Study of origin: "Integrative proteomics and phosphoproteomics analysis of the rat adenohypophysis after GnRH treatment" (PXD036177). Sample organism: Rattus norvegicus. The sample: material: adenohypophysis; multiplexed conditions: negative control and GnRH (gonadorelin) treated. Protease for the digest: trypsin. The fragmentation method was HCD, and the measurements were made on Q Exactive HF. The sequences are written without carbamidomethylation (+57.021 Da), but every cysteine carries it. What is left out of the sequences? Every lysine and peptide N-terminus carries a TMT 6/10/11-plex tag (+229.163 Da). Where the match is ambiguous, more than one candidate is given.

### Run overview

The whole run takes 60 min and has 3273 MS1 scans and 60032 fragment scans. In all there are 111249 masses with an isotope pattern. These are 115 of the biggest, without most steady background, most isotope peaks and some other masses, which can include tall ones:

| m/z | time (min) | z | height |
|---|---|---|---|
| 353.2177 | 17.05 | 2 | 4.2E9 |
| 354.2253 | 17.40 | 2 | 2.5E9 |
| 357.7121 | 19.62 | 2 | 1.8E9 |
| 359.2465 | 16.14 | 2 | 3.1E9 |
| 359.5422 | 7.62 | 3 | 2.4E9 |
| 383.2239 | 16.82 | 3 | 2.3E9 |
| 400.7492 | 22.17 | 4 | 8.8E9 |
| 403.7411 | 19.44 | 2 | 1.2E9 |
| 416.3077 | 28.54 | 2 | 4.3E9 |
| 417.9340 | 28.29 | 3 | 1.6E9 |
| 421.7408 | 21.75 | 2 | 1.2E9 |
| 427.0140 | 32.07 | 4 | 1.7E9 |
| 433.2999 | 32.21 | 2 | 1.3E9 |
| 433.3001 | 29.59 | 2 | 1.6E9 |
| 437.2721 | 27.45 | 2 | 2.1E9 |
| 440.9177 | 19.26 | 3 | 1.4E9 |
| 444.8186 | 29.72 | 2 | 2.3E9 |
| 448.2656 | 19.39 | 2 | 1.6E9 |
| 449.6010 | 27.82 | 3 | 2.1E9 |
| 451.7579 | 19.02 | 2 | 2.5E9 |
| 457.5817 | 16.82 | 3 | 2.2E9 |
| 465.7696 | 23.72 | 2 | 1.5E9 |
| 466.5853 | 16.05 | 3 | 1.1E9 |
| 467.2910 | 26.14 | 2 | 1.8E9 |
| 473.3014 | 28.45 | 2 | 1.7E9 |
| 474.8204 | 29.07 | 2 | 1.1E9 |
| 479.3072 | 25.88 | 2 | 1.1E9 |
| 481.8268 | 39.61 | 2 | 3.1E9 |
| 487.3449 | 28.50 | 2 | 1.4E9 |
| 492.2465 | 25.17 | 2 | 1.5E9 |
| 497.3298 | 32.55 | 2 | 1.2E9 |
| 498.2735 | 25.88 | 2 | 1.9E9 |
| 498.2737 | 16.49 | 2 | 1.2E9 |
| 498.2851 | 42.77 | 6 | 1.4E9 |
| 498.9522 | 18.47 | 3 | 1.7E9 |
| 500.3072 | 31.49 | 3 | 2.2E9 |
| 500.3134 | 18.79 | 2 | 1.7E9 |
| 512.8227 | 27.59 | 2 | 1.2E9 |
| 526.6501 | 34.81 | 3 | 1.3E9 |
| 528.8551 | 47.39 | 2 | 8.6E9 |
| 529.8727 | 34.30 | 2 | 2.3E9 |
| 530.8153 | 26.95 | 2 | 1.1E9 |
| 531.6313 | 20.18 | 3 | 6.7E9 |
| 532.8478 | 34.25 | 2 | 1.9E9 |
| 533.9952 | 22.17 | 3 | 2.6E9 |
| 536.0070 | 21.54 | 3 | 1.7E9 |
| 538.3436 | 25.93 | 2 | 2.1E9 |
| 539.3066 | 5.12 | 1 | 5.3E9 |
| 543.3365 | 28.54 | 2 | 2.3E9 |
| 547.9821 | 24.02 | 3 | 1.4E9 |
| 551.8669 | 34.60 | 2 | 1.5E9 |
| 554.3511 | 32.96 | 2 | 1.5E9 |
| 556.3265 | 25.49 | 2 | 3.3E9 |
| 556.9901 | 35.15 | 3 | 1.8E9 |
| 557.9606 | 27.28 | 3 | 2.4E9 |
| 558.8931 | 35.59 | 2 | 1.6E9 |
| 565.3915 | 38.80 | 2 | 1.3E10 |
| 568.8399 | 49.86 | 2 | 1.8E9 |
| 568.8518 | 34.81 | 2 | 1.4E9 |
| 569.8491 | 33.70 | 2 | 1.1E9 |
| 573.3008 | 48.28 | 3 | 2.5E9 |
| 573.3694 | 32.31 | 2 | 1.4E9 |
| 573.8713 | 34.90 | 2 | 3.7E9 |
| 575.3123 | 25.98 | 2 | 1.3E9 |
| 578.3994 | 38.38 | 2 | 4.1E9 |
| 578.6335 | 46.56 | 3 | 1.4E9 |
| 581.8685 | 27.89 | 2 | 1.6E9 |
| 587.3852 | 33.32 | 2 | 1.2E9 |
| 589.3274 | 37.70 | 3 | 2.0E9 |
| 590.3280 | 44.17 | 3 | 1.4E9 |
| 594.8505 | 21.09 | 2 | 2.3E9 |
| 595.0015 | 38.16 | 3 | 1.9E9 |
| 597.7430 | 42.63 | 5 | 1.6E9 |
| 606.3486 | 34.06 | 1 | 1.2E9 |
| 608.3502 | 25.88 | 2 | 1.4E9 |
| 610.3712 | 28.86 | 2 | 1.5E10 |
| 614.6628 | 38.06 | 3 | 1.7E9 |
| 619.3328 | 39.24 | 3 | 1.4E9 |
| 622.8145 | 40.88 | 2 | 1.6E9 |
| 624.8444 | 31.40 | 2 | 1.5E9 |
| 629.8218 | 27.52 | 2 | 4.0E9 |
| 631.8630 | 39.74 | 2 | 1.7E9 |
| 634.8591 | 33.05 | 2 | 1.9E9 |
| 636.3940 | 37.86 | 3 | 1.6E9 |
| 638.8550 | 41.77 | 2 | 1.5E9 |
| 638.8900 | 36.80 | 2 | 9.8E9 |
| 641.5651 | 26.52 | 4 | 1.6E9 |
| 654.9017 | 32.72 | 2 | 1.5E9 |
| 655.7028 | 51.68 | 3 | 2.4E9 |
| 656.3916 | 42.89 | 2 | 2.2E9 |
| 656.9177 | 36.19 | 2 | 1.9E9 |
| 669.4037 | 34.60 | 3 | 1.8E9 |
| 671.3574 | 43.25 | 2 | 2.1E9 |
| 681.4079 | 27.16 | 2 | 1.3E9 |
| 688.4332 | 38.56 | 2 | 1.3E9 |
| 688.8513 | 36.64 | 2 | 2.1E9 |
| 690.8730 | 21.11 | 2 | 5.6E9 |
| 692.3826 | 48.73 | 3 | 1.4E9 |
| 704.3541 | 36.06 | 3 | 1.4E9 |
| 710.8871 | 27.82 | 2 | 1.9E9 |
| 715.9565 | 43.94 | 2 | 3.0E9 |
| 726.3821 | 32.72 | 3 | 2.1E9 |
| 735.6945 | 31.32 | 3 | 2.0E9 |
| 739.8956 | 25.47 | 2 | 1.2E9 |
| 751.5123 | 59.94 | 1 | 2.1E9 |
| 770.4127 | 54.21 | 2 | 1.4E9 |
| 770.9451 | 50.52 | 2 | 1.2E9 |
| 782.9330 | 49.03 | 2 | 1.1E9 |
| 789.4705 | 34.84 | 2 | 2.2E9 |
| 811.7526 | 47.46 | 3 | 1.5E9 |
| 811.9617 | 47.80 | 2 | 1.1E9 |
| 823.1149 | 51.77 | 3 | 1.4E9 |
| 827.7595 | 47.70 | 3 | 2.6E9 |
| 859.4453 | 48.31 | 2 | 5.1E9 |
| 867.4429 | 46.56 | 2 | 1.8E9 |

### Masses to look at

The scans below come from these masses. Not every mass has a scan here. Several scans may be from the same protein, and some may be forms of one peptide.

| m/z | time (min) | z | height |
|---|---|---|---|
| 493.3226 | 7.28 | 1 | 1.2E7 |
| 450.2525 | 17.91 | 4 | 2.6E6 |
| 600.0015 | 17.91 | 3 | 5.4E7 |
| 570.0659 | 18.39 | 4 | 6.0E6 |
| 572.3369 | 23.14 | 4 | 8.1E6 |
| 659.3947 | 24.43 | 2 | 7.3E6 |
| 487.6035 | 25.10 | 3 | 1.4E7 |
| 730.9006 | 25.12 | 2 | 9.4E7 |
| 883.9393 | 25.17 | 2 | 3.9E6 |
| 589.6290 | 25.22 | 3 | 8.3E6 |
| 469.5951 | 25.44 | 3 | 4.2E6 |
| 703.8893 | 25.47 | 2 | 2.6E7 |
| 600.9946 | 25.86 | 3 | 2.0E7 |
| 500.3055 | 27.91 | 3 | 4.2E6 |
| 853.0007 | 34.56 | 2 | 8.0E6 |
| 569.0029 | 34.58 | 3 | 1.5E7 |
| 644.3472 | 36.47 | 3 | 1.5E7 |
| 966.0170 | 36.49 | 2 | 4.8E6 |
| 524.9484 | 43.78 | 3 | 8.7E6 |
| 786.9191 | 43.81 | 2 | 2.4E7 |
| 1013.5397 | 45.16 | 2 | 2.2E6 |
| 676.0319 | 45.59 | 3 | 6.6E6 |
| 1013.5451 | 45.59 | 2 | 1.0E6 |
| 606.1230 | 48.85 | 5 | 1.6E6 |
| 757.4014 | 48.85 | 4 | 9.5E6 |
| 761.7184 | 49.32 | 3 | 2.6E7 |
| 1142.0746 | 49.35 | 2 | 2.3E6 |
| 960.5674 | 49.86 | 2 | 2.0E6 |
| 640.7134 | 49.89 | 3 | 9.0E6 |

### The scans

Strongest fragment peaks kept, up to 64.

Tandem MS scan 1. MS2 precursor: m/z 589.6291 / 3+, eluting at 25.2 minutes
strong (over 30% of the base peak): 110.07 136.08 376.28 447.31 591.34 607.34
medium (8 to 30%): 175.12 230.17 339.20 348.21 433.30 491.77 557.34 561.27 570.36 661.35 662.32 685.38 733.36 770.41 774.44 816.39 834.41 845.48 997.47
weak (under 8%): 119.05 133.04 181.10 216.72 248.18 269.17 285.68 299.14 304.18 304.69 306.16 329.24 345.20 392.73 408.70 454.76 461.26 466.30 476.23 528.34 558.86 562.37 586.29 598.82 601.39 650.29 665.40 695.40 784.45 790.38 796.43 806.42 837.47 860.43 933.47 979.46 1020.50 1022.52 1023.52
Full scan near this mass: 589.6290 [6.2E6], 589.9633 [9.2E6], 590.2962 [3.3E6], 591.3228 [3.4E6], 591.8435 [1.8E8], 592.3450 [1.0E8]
Sequence: SEDTATYYCAK
Estimated confidence: 99%
From: Ighg protein (Ighg, Q4VBH1)
Ion assignments:
y1 376.28
y2 447.31
y3 607.34
y3^2 304.18
y4 770.41
y5 933.47
b3 561.27
b4 662.32
b5 733.36
b6 834.41
b7 997.47
b6-H2O 816.39
b7-H2O 979.46
imm. C(cam) 133.04
imm. Y 136.08
intact tag 230.17

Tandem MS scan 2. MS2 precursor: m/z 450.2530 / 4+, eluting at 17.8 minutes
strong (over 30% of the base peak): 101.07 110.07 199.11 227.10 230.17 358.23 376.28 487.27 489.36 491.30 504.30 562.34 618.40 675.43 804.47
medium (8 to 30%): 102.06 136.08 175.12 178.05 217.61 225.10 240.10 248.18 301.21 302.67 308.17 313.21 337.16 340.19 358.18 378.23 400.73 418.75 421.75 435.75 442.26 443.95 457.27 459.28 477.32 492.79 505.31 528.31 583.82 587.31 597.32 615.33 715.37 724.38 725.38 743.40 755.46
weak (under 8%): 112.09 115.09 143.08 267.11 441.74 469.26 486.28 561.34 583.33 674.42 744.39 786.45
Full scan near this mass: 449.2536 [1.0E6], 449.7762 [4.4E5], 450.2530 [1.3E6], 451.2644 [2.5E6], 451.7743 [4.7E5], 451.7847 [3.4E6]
Sequence: AGEQQAAASHELK
Estimated confidence: 99%
From: Nuclear mitotic apparatus protein 1 (Numa1, F1LW91)
Ion assignments:
y1 376.28
y2 489.36
y3 618.40
y4 755.46
y4^2 378.23
y5^2 421.75
y6^2 457.27
y7^2 492.79
y8^2 528.31
b1 301.21
b2 358.23
b3 487.27
b4 615.33
y9-H2O^2 583.33
y9-NH3^2 583.82
b3-H2O 469.26
b4-H2O 597.32
b5-H2O 725.38
a3 459.28
imm. Q 101.07
imm. E 102.06
imm. H 110.07
intact tag 230.17

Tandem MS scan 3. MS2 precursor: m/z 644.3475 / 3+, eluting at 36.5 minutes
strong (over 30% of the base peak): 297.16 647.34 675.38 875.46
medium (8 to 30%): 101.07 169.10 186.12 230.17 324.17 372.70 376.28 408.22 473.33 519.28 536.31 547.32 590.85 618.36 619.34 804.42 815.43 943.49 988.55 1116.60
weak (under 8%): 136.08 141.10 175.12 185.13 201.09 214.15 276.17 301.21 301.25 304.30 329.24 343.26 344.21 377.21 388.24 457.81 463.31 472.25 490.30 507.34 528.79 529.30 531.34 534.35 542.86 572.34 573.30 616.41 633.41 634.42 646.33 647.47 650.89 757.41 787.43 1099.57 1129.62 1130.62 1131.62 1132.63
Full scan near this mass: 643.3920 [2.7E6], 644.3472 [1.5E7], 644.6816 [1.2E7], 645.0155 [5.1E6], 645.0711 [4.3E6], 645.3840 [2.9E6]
Sequence: ASMQPAQIAEGAGITTR
Estimated confidence: 99%
From: Nuclear mitotic apparatus protein 1 (Numa1, F1LW91)
Ion assignments:
y1 175.12
y2 276.17
y4 490.30
y5 547.32
y6 618.36
y7 675.38
y8 804.42
y9 875.46
y10 988.55
y11 1116.60
b1 301.21
b2 388.24
b3 519.28
b4 647.34
b6 815.43
b7 943.49
y11-NH3 1099.57
a4 619.34
internal PA-CO 141.10
internal PA 169.10
internal IA 185.13
internal AE 201.09
internal QPA 297.16
imm. Q 101.07
intact tag 230.17

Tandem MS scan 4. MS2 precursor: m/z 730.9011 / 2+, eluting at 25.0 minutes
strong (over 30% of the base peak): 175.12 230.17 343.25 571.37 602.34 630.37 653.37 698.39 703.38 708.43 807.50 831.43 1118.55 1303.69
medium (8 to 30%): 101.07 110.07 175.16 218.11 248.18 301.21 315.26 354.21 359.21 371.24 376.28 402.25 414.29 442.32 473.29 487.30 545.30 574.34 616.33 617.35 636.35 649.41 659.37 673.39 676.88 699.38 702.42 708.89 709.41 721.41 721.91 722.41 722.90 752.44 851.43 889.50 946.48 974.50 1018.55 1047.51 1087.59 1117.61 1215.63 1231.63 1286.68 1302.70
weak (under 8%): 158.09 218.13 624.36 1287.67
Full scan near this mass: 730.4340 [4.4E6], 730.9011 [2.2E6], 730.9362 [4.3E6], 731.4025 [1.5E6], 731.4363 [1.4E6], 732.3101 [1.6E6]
Sequence: LATDNTELQAR
Estimated confidence: 99%
From: Nuclear mitotic apparatus protein 1 (Numa1, F1LW91)
Ion assignments:
y1 175.12
y4 487.30
y5 616.33
y7 831.43
y9 1047.51
y10 1118.55
b1 343.25
b2 414.29
b4 630.37
b7 974.50
b8 1087.59
b9 1215.63
b10 1286.68
y1-NH3 158.09
y6-H2O 699.38
a1 315.26
imm. Q 101.07
intact tag 230.17
Probably mixed in: LVEHVPGQPVR (2+, m/z 730.44): y3 371.24, b2 442.32, b3 571.37, y6 653.37, b4 708.43, y7 752.44, b5 807.50, y8 889.50, y9 1018.55, y10 1117.61

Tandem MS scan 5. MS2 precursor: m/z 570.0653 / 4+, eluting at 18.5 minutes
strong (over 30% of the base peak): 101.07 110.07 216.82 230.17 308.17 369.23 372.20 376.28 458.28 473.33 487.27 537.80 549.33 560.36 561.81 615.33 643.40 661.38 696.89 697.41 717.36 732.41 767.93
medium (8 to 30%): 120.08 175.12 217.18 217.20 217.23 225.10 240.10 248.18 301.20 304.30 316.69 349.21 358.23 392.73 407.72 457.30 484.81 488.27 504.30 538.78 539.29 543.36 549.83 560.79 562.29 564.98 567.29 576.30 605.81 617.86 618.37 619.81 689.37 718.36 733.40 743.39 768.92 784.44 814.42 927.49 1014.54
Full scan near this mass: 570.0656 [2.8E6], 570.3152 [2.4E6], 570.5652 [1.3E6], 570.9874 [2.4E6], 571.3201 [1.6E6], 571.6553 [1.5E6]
Against scan 2, this peptide measures about 479.25 Da heavier. Shared peaks include that scan's b1, b2, b3 and b4. Moved by the same mass, divided by the ion's charge: that scan's y4^2 to 617.86 (y8^2 here), y5^2 to 661.38 (y9^2 here), y6^2 to 696.89 (y10^2 here), y7^2 to 732.41 (y11^2 here), y8^2 to 767.93 (y12^2 here).
Sequence: AGEQQAAASHELKEPPR
Estimated confidence: 99%
From: Nuclear mitotic apparatus protein 1 (Numa1, F1LW91)
Ion assignments:
y1 175.12
y3 369.23
y6^2 484.81
y7^2 549.33
y8^2 617.86
y9^2 661.38
y10^2 696.89
y11^2 732.41
y12^2 767.93
b1 301.20
b2 358.23
b3 487.27
b4 615.33
b5 743.39
b6 814.42
imm. Q 101.07
imm. H 110.07
intact tag 230.17
y8^2 isotope 618.37

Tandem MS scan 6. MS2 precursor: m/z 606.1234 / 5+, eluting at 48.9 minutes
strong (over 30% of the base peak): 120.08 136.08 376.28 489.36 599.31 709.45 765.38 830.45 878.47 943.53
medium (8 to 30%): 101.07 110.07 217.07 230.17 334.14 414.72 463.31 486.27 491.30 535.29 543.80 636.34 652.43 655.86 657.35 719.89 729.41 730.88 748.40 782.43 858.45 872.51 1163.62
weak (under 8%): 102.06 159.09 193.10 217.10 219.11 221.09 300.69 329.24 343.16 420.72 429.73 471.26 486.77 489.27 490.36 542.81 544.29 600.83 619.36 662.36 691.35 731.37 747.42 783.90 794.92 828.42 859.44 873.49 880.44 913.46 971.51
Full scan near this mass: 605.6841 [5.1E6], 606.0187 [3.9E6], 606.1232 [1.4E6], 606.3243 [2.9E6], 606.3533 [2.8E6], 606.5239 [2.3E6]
Sequence: EFANHLQQLQGAFNDLIEEHSK
Estimated confidence: 99%
From: Nuclear mitotic apparatus protein 1 (Numa1, F1LW91)
Ion assignments:
y1 376.28
y2 463.31
y3^2 300.69
y4 729.41
y5 858.45
y5^2 429.73
y6^2 486.27
y7^2 542.81
y9^2 657.35
y10^2 730.88
y12^2 794.92
b5 828.42
b5^2 414.72
b6^2 471.26
b7^2 535.29
b8^2 599.31
b9^2 655.86
b10^2 719.89
b11^2 748.40
y5-H2O^2 420.72
imm. Q 101.07
imm. E 102.06
imm. H 110.07
imm. F 120.08
intact tag 230.17

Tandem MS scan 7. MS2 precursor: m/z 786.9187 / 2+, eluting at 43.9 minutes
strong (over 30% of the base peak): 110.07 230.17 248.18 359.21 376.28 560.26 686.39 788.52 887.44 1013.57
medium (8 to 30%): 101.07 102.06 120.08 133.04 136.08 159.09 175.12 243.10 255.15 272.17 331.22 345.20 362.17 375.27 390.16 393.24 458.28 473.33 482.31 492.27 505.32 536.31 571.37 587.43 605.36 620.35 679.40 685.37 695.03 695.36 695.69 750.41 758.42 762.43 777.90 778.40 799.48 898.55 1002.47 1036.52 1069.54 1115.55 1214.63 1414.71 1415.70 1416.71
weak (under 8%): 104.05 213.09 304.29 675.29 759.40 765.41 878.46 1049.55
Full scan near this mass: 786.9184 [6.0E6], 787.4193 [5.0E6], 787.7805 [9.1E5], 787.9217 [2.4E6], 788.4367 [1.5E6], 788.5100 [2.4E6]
Sequence: EVLDLVDQCPR
Estimated confidence: 99%
From: UMP-CMP kinase 2, mitochondrial (Cmpk2, D3ZC63)
Ion assignments:
y1 175.12
y2 272.17
y4 560.26
y5 675.29
y7 887.44
y8 1002.47
y9 1115.55
y10 1214.63
b1 359.21
b2 458.28
b3 571.37
b4 686.39
b5 799.48
b6 898.55
b7 1013.57
y2-NH3 255.15
a1 331.22
p-H2O^2 777.90
p-NH3^2 778.40
imm. Q 101.07
imm. E 102.06
imm. C(cam) 133.04
intact tag 230.17

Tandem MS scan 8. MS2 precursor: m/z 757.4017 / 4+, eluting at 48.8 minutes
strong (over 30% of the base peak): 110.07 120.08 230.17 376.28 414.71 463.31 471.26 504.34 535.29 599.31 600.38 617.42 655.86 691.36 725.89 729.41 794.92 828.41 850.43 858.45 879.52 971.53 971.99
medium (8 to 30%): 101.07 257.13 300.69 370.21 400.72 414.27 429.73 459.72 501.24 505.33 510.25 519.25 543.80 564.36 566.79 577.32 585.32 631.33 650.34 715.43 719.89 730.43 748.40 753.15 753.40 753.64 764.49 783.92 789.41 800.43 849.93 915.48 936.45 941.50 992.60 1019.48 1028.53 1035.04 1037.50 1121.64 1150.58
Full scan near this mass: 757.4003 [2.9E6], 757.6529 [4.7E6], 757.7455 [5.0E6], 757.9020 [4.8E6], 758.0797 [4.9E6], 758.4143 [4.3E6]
Same neutral mass as scan 6, at another charge and at about the same time. The peaks in common include that scan's b11^2, y1, y2, y3^2, y4, y5, y5^2 and y12^2.
Sequence: EFANHLQQLQGAFNDLIEEHSK
Estimated confidence: 99%
From: Nuclear mitotic apparatus protein 1 (Numa1, F1LW91)
Ion assignments:
y1 376.28
y2 463.31
y3^2 300.69
y4 729.41
y5 858.45
y5^2 429.73
y6 971.53
y12^2 794.92
y14^2 915.48
b3 577.32
b4 691.36
b5^2 414.71
b6 941.50
b6^2 471.26
b7^2 535.29
b8^2 599.31
b9^2 655.86
b10^2 719.89
b11^2 748.40
b12^2 783.92
b15^2 971.99
b16^2 1028.53
y13-H2O^2 849.93
y13-NH3^2 850.43
internal QQ 257.13
internal LQQ 370.21
imm. Q 101.07
imm. H 110.07
imm. F 120.08
intact tag 230.17
Probably mixed in: QCIGTM(ox)TIEIDFLQK (3+, m/z 757.75): y2 504.34, y3 617.42, y4 764.49, b5 789.41, y5 879.52, b6 936.45, y6 992.60, b7 1037.50, y7 1121.64, b8 1150.58

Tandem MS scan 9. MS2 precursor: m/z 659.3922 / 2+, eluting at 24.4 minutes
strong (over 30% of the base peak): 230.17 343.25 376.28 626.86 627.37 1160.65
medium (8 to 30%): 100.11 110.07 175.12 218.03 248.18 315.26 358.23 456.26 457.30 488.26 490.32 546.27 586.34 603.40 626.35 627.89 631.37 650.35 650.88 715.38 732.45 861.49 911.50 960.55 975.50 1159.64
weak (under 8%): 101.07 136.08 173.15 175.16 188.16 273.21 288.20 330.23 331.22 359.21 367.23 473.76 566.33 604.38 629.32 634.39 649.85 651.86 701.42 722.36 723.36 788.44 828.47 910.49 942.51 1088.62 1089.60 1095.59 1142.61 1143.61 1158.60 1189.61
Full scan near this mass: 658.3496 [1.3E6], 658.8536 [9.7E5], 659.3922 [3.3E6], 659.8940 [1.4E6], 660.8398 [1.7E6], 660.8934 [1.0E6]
Sequence: QVEELNK
Estimated confidence: 99%
From: Nuclear mitotic apparatus protein 1 (Numa1, F1LW91)
Ion assignments:
y1 376.28
y2 490.32
y3 603.40
y4 732.45
y5 861.49
y6 960.55
b1 358.23
b2 457.30
b3 586.34
b4 715.38
b5 828.47
b6 942.51
a1 330.23
p-NH3^2 650.88
imm. Q 101.07
intact tag 230.17

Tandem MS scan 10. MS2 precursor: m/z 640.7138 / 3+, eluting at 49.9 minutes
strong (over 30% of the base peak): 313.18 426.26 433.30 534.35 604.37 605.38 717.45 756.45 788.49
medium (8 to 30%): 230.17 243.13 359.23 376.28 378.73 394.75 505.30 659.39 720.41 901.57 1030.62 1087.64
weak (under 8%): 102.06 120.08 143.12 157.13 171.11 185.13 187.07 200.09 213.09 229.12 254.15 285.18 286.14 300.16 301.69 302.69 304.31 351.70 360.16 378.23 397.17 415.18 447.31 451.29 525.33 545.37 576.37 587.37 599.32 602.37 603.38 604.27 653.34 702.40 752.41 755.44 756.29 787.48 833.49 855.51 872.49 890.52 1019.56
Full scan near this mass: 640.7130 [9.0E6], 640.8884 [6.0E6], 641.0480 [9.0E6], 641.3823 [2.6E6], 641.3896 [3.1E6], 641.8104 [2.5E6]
Sequence: FQVIAIEGLDATGK
Estimated confidence: 99%
From: UMP-CMP kinase 2, mitochondrial (Cmpk2, D3ZC63)
Ion assignments:
y1 376.28
y2 433.30
y3 534.35
y4 605.38
y5 720.41
y6 833.49
y7 890.52
y8 1019.56
b2 505.30
b3 604.37
b4 717.45
b5 788.49
b6 901.57
b7 1030.62
b8 1087.64
y4-H2O 587.37
y5-H2O 702.40
y5-H2O^2 351.70
a3 576.37
internal GL-CO 143.12
internal IA-CO 157.13
internal GL 171.11
internal IA 185.13
internal EG 187.07
internal LD 229.12
internal IE 243.13
internal GLD 286.14
internal IEG 300.16
internal EGLD 415.18
imm. E 102.06
imm. F 120.08
intact tag 230.17

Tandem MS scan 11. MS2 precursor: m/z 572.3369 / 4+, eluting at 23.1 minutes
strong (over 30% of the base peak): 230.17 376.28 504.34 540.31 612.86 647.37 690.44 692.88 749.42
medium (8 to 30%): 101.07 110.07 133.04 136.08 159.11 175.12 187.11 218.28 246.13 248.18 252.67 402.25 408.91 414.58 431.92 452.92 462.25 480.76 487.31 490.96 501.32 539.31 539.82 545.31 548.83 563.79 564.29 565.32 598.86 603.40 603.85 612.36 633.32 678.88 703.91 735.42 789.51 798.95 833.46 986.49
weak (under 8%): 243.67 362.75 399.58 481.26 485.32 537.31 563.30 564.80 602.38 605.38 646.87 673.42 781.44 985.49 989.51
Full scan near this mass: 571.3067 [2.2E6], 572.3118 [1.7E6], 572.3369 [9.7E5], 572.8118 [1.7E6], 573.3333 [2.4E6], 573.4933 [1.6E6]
Sequence: KHPSSTQCLVSVQK
Estimated confidence: 99%
From: Nuclear mitotic apparatus protein 1 (Numa1, F1LW91)
Ion assignments:
y1 376.28
y2 504.34
y2^2 252.67
y3 603.40
y4 690.44
y5 789.51
b2^2 362.75
b6^2 548.83
b7^2 612.86
b7^3 408.91
b8^2 692.88
b8^3 462.25
b9^2 749.42
b10^2 798.95
y2-NH3 487.31
y4-NH3 673.42
b6-H2O^2 539.82
b6-NH3^2 540.31
b7-H2O^2 603.85
b11-H2O^2 833.46
internal VS-CO 159.11
internal VS 187.11
imm. Q 101.07
imm. H 110.07
imm. C(cam) 133.04
intact tag 230.17

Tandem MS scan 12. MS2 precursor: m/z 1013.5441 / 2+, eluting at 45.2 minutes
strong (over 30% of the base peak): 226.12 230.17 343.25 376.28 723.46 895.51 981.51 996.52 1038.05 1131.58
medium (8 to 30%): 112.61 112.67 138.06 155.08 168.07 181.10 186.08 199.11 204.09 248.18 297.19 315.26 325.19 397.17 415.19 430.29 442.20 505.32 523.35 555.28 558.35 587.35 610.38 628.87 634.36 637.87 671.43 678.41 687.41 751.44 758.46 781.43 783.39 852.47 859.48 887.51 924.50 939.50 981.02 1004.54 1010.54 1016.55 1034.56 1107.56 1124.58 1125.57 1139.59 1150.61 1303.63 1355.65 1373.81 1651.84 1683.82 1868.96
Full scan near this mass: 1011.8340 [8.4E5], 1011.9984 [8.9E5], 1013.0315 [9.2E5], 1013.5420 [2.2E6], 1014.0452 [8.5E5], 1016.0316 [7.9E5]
Sequence: ISQLSEEN(deam)GDLSFK
Estimated confidence: 99%
From: Nuclear mitotic apparatus protein 1 (Numa1, F1LW91)
Ion assignments:
y1 376.28
y2 523.35
y3 610.38
y4 723.46
y6 895.51
y7 1010.54
y8 1139.59
y10 1355.65
y13 1683.82
b1 343.25
b2 430.29
b3 558.35
b4 671.43
b5 758.46
b6 887.51
b7 1016.55
b8 1131.58
b10 1303.63
a1 315.26
p-H2O^2 1004.54
intact tag 230.17

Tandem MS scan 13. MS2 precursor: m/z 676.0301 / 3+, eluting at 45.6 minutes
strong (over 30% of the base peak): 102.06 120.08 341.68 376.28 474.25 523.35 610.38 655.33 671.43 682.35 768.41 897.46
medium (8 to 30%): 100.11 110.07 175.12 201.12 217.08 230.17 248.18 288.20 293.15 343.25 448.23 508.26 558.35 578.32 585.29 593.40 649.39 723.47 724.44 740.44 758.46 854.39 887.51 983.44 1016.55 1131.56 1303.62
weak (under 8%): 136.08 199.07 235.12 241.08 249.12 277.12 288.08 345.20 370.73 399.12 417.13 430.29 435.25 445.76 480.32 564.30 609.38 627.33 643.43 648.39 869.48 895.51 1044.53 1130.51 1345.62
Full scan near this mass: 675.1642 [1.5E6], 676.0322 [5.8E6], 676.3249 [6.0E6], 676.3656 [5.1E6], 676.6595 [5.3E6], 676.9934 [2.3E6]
Same neutral mass as scan 12, at another charge and at about the same time. Recurring here: scan 12's b6, b7, b10, y1, y2, y3, y4 and y6.
Sequence: ISQLSEEN(deam)GDLSFK
Estimated confidence: 99%
From: Nuclear mitotic apparatus protein 1 (Numa1, F1LW91)
Ion assignments:
y1 376.28
y2 523.35
y3 610.38
y4 723.47
y6 895.51
b1 343.25
b2 430.29
b3 558.35
b4 671.43
b5 758.46
b6 887.51
b7 1016.55
b10 1303.62
a4 643.43
internal SE-H2O 199.07
internal LS 201.12
internal SE 217.08
internal N(deam)GD 288.08
internal EN(deam)GD 417.13
imm. E 102.06
imm. F 120.08
intact tag 230.17

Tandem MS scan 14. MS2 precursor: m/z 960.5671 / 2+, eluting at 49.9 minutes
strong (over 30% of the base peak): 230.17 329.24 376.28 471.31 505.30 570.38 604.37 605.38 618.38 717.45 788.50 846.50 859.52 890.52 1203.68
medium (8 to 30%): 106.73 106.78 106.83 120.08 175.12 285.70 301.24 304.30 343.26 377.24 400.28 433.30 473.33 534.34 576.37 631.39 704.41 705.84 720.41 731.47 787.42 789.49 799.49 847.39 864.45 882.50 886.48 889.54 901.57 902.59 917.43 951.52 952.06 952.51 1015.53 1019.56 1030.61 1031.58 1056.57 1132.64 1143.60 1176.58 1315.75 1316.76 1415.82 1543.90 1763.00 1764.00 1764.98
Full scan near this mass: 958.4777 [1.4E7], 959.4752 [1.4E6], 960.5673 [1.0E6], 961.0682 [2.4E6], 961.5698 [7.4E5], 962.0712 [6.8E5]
Same neutral mass as scan 10, in a different charge state and at about the same time. Recurring here: that scan's b7, y1, y2, y3, y4, y5, y7 and y8.
Sequence: FQVIAIEGLDATGK
Estimated confidence: 99%
From: UMP-CMP kinase 2, mitochondrial (Cmpk2, D3ZC63)
Ion assignments:
y1 376.28
y2 433.30
y3 534.34
y4 605.38
y5 720.41
y7 890.52
y8 1019.56
y9 1132.64
y10 1203.68
y11 1316.76
y12 1415.82
y13 1543.90
b1 377.24
b2 505.30
b3 604.37
b4 717.45
b6 901.57
b7 1030.61
b10 1315.75
a3 576.37
p-NH3^2 952.06
imm. F 120.08
intact tag 230.17

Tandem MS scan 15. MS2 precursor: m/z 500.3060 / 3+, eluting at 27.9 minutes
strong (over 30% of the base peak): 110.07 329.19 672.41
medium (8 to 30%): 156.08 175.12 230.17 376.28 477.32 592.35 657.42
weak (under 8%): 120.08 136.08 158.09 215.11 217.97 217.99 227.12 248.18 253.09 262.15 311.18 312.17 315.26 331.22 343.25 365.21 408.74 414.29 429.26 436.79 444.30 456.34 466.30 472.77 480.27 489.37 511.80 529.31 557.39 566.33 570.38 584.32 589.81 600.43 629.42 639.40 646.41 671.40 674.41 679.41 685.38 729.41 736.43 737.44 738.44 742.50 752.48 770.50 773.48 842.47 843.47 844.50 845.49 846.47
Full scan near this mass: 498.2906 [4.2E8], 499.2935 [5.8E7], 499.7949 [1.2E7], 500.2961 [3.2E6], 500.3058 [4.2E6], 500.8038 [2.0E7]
Sequence: IINSIHDTK
Estimated confidence: 99%
From: Nuclear mitotic apparatus protein 1 (Numa1, F1LW91)
Ion assignments:
y1 376.28
y2 477.32
y3 592.35
y4 729.41
y4^2 365.21
b1 343.25
b2 456.34
b3 570.38
b4 657.42
b5 770.50
b7^2 511.80
b4-H2O 639.40
b5-H2O 752.48
a1 315.26
a4 629.42
a5 742.50
imm. H 110.07
intact tag 230.17

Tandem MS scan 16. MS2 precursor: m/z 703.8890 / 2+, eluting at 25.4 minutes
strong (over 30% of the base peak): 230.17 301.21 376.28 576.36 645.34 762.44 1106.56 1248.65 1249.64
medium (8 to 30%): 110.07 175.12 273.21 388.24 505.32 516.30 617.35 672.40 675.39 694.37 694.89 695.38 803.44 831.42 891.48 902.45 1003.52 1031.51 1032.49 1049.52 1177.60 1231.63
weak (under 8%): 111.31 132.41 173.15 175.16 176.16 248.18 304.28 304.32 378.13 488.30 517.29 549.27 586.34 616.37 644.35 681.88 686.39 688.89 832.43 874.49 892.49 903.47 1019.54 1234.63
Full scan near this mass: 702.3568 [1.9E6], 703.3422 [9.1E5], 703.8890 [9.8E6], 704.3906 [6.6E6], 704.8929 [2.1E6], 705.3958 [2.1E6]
Sequence: ASQEWAEK
Estimated confidence: 99%
From: Nuclear mitotic apparatus protein 1 (Numa1, F1LW91)
Ion assignments:
y1 376.28
y2 505.32
y3 576.36
y4 762.44
y5 891.48
y6 1019.54
y7 1106.56
b1 301.21
b2 388.24
b3 516.30
b4 645.34
b5 831.42
b6 902.45
b7 1031.51
a1 273.21
a3 488.30
a4 617.35
p-H2O^2 694.89
p-NH3^2 695.38
intact tag 230.17

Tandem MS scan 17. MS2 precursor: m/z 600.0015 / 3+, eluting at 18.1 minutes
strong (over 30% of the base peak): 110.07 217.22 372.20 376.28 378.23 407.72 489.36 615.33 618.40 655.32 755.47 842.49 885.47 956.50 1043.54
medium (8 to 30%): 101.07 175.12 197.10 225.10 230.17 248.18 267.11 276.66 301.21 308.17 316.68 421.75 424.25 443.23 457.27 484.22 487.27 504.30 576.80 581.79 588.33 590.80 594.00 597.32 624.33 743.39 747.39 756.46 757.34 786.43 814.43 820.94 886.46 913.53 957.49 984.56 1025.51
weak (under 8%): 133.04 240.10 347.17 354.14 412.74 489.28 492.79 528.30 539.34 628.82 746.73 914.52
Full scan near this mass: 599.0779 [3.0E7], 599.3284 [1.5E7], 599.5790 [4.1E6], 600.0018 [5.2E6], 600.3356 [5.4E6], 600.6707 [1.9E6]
The same neutral mass as scan 2, in a different charge state and at about the same time. Recurring here: that scan's y2, y3, y4, y4^2, y5^2, y6^2, y7^2 and y8^2.
Sequence: AGEQQAAASHELK
Estimated confidence: 99%
From: Nuclear mitotic apparatus protein 1 (Numa1, F1LW91)
Ion assignments:
y1 376.28
y2 489.36
y3 618.40
y4 755.47
y4^2 378.23
y5 842.49
y5^2 421.75
y6 913.53
y6^2 457.27
y7 984.56
y7^2 492.79
y8^2 528.30
b1 301.21
b3 487.27
b4 615.33
b5 743.39
b6 814.43
b7 885.47
b8 956.50
b9 1043.54
b10^2 590.80
b11^2 655.32
y5-H2O^2 412.74
b4-H2O 597.32
b10-H2O^2 581.79
a6 786.43
p-H2O^3 594.00
internal SH-CO 197.10
internal SH 225.10
internal HE 267.11
internal SHE 354.14
imm. Q 101.07
imm. H 110.07
intact tag 230.17

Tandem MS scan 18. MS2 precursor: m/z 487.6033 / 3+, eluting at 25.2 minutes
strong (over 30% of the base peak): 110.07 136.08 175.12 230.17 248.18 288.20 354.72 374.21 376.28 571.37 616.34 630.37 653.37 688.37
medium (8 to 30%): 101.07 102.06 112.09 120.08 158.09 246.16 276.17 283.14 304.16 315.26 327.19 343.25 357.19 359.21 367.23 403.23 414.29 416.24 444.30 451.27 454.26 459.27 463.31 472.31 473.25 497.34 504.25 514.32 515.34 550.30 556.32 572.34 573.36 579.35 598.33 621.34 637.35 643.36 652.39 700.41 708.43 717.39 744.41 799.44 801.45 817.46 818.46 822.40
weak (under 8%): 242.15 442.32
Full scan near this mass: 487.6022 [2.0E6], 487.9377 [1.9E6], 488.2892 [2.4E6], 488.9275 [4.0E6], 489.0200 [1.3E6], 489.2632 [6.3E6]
The same neutral mass as scan 4, in a different charge state and at about the same time. Recurring here: scan 4's b1, b2, b4, y1 and y5.
Sequence: LATDNTELQAR
Estimated confidence: 99%
From: Nuclear mitotic apparatus protein 1 (Numa1, F1LW91)
Ion assignments:
y1 175.12
y2 246.16
y3 374.21
y5 616.34
y6 717.39
b1 343.25
b2 414.29
b3 515.34
b4 630.37
b5 744.41
y1-NH3 158.09
y3-NH3 357.19
y5-H2O 598.33
a1 315.26
imm. Q 101.07
imm. E 102.06
imm. R-NH3 112.09
intact tag 230.17

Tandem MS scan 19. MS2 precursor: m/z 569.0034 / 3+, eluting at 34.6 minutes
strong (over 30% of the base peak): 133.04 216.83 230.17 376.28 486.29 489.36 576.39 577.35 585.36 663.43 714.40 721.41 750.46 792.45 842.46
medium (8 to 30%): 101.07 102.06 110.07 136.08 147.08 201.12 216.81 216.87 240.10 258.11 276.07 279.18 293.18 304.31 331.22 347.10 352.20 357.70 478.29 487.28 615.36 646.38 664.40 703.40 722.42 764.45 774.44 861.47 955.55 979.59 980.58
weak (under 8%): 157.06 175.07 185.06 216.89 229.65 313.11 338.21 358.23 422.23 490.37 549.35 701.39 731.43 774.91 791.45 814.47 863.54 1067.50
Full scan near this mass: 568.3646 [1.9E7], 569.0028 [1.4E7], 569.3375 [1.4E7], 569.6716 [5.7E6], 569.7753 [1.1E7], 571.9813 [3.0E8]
Sequence: QQVEQLSSSLK
Estimated confidence: 99%
From: Nuclear mitotic apparatus protein 1 (Numa1, F1LW91)
Ion assignments:
y1 376.28
y2 489.36
y3 576.39
y4 663.43
y5 750.46
y6 863.54
b1 358.23
b2 486.29
b3 585.36
b4 714.40
b5 842.46
b6 955.55
a5 814.47
internal SS-CO 147.08
internal SS-H2O 157.06
internal SS 175.07
internal LS 201.12
internal EQ-H2O 240.10
internal EQ 258.11
imm. Q 101.07
imm. E 102.06
intact tag 230.17

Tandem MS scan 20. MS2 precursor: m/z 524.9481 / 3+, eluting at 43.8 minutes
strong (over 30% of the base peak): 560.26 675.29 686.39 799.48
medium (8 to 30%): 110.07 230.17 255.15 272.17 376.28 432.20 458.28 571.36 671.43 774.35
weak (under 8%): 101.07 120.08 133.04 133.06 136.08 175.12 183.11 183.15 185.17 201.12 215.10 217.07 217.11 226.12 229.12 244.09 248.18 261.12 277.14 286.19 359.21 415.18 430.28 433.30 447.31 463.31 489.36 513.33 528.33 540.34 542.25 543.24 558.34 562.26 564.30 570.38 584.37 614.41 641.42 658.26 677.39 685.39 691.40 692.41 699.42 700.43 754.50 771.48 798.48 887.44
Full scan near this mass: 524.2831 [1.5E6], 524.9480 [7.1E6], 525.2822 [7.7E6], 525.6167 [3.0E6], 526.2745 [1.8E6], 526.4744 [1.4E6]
Same neutral mass as scan 7, in a different charge state and at about the same time. Shared peaks include that scan's b3, b4, b5, y1, y2, y4, y5 and y7.
Sequence: EVLDLVDQCPR
Estimated confidence: 99%
From: UMP-CMP kinase 2, mitochondrial (Cmpk2, D3ZC63)
Ion assignments:
y1 175.12
y2 272.17
y3 432.20
y4 560.26
y5 675.29
y6 774.35
y7 887.44
b1 359.21
b2 458.28
b3 571.36
b4 686.39
b5 799.48
y2-NH3 255.15
y3-NH3 415.18
y4-H2O 542.25
y4-NH3 543.24
y5-NH3 658.26
a2 430.28
a5 771.48
internal LD-CO 201.12
internal VD 215.10
internal LD 229.12
internal DQ 244.09
imm. Q 101.07
imm. C(cam) 133.04
intact tag 230.17

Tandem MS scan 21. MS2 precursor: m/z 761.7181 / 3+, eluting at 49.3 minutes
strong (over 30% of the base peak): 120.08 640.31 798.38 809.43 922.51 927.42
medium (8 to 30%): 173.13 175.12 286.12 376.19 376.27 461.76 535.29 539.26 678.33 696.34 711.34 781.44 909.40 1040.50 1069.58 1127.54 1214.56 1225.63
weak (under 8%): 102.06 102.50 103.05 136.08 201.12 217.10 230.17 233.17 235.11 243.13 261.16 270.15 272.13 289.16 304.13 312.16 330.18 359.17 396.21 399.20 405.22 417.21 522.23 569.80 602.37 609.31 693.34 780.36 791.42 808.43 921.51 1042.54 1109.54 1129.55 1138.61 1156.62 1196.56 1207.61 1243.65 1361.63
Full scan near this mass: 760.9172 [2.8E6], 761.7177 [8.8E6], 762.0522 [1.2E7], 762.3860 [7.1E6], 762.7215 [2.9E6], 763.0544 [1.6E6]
Sequence: YSESLLFSSLESATYSNR
Estimated confidence: 99%
From: Mitochondrial import receptor subunit TOM34 (Tomm34, Q3KRD5)
Ion assignments:
y1 175.12
y2 289.16
y3 376.19
y4 539.26
y5 640.31
y6 711.34
y7 798.38
y8 927.42
y9 1040.50
y10 1127.54
y11 1214.56
y12 1361.63
b3 609.31
b4 696.34
b5 809.43
b6 922.51
b7 1069.58
b8 1156.62
b9 1243.65
y2-NH3 272.13
y3-NH3 359.17
y4-NH3 522.23
y6-H2O 693.34
y7-H2O 780.36
y8-H2O 909.40
y11-H2O 1196.56
b4-H2O 678.33
b5-H2O 791.42
b8-H2O 1138.61
b9-H2O 1225.63
internal SL-CO 173.13
internal SL 201.12
internal LF-CO 233.17
internal FS 235.11
internal LE 243.13
internal LF 261.16
imm. E 102.06
imm. F 120.08
imm. Y 136.08
intact tag 230.17

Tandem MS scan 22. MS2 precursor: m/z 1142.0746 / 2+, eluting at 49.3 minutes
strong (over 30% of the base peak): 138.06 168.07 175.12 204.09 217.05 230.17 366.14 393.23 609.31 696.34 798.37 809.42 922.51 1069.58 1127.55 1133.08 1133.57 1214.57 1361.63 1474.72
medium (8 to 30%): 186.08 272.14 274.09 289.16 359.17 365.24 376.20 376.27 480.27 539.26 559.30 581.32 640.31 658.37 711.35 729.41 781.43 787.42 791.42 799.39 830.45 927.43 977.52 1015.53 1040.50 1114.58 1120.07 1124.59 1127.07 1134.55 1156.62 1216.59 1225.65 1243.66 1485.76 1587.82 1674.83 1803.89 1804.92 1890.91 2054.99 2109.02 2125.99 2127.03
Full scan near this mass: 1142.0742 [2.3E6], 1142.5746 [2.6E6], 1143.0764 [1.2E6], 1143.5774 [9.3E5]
Same neutral mass as scan 21, at another charge and at about the same time. Shared peaks include scan 21's y5, y6, y7, y8, y9, y10, y11 and y12.
Sequence: YSESLLFSSLESATYSNR
Estimated confidence: 99%
From: Mitochondrial import receptor subunit TOM34 (Tomm34, Q3KRD5)
Ion assignments:
y1 175.12
y2 289.16
y3 376.20
y4 539.26
y5 640.31
y6 711.35
y7 798.37
y8 927.43
y9 1040.50
y10 1127.55
y11 1214.57
y12 1361.63
y13 1474.72
y14 1587.82
y15 1674.83
y16 1803.89
y17 1890.91
b1 393.23
b2 480.27
b3 609.31
b4 696.34
b5 809.42
b6 922.51
b7 1069.58
b8 1156.62
b9 1243.66
b11 1485.76
b17 2109.02
y2-NH3 272.14
y3-NH3 359.17
b5-H2O 791.42
b9-H2O 1225.65
a1 365.24
a3 581.32
a5 781.43
p-H2O^2 1133.08
p-NH3^2 1133.57
intact tag 230.17

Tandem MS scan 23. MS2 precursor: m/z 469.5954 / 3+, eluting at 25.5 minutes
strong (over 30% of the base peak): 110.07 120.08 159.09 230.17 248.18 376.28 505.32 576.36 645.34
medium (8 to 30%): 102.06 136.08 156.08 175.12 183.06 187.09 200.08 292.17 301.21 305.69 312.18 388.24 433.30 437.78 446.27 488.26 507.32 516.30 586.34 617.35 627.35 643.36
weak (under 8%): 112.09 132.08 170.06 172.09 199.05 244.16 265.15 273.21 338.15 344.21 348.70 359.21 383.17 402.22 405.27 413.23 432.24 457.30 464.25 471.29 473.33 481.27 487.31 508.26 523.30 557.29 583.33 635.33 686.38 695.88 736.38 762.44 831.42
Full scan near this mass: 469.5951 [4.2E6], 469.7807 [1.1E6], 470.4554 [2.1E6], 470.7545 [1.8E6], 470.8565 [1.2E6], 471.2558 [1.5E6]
The same neutral mass as scan 16, in a different charge state and at about the same time. The peaks in common include that scan's b2, b3, b4, b5, y1, y2, y3 and y4.
Sequence: ASQEWAEK
Estimated confidence: 99%
From: Nuclear mitotic apparatus protein 1 (Numa1, F1LW91)
Ion assignments:
y1 376.28
y2 505.32
y3 576.36
y4 762.44
b1 301.21
b2 388.24
b3 516.30
b4 645.34
b5 831.42
y2-H2O 487.31
y2-H2O^2 244.16
a1 273.21
a4 617.35
imm. E 102.06
imm. W 159.09
intact tag 230.17

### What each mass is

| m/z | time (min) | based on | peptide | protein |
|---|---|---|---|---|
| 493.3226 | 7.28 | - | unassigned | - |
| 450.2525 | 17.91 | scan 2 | AGEQQAAASHELK | Numa1 |
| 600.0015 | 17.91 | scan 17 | AGEQQAAASHELK | Numa1 |
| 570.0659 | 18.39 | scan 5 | AGEQQAAASHELKEPPR | Numa1 |
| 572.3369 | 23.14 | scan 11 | KHPSSTQCLVSVQK | Numa1 |
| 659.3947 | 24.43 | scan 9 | QVEELNK | Numa1 |
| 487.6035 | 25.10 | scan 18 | LATDNTELQAR | Numa1 |
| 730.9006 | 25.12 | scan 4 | LATDNTELQAR | Numa1 |
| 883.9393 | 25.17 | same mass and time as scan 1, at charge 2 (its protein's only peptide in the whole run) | SEDTATYYCAK | Ighg (rests on one peptide) |
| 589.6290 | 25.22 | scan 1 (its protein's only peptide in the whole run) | SEDTATYYCAK | Ighg (rests on one peptide) |
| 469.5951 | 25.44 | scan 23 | ASQEWAEK | Numa1 |
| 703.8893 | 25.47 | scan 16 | ASQEWAEK | Numa1 |
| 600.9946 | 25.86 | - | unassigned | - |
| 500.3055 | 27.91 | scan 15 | IINSIHDTK | Numa1 |
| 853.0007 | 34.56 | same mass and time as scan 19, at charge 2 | QQVEQLSSSLK | Numa1 |
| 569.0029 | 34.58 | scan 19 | QQVEQLSSSLK | Numa1 |
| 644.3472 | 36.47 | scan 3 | ASMQPAQIAEGAGITTR | Numa1 |
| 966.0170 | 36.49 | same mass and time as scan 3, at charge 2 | ASMQPAQIAEGAGITTR | Numa1 |
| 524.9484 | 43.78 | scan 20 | EVLDLVDQCPR | Cmpk2 |
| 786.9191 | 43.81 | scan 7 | EVLDLVDQCPR | Cmpk2 |
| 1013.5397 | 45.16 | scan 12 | ISQLSEEN(deam)GDLSFK | Numa1 |
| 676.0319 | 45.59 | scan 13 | ISQLSEEN(deam)GDLSFK | Numa1 |
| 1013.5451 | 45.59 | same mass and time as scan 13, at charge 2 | ISQLSEEN(deam)GDLSFK | Numa1 |
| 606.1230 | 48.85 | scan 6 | EFANHLQQLQGAFNDLIEEHSK | Numa1 |
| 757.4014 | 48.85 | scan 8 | EFANHLQQLQGAFNDLIEEHSK | Numa1 |
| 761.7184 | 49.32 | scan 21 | YSESLLFSSLESATYSNR | Tomm34 |
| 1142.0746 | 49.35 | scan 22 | YSESLLFSSLESATYSNR | Tomm34 |
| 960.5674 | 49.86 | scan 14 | FQVIAIEGLDATGK | Cmpk2 |
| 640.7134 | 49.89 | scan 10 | FQVIAIEGLDATGK | Cmpk2 |

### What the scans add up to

- Scans 2, 3, 4, 5, 6, 8, 9, 11, 12, 13, 15, 16, 17, 18, 19 and 23: 11 peptides of Nuclear mitotic apparatus protein 1 (Numa1, F1LW91). These scans cover residues 39-47, 73-86, 311-324, 327-356, 423-433, 545-555, 915-931, 1544-1550 and 1962-1978 of its 2106 residues.
- Scans 7, 10, 14 and 20: 2 peptides of UMP-CMP kinase 2, mitochondrial (Cmpk2, D3ZC63). These scans cover residues 235-245 and 252-265 of its 447 residues.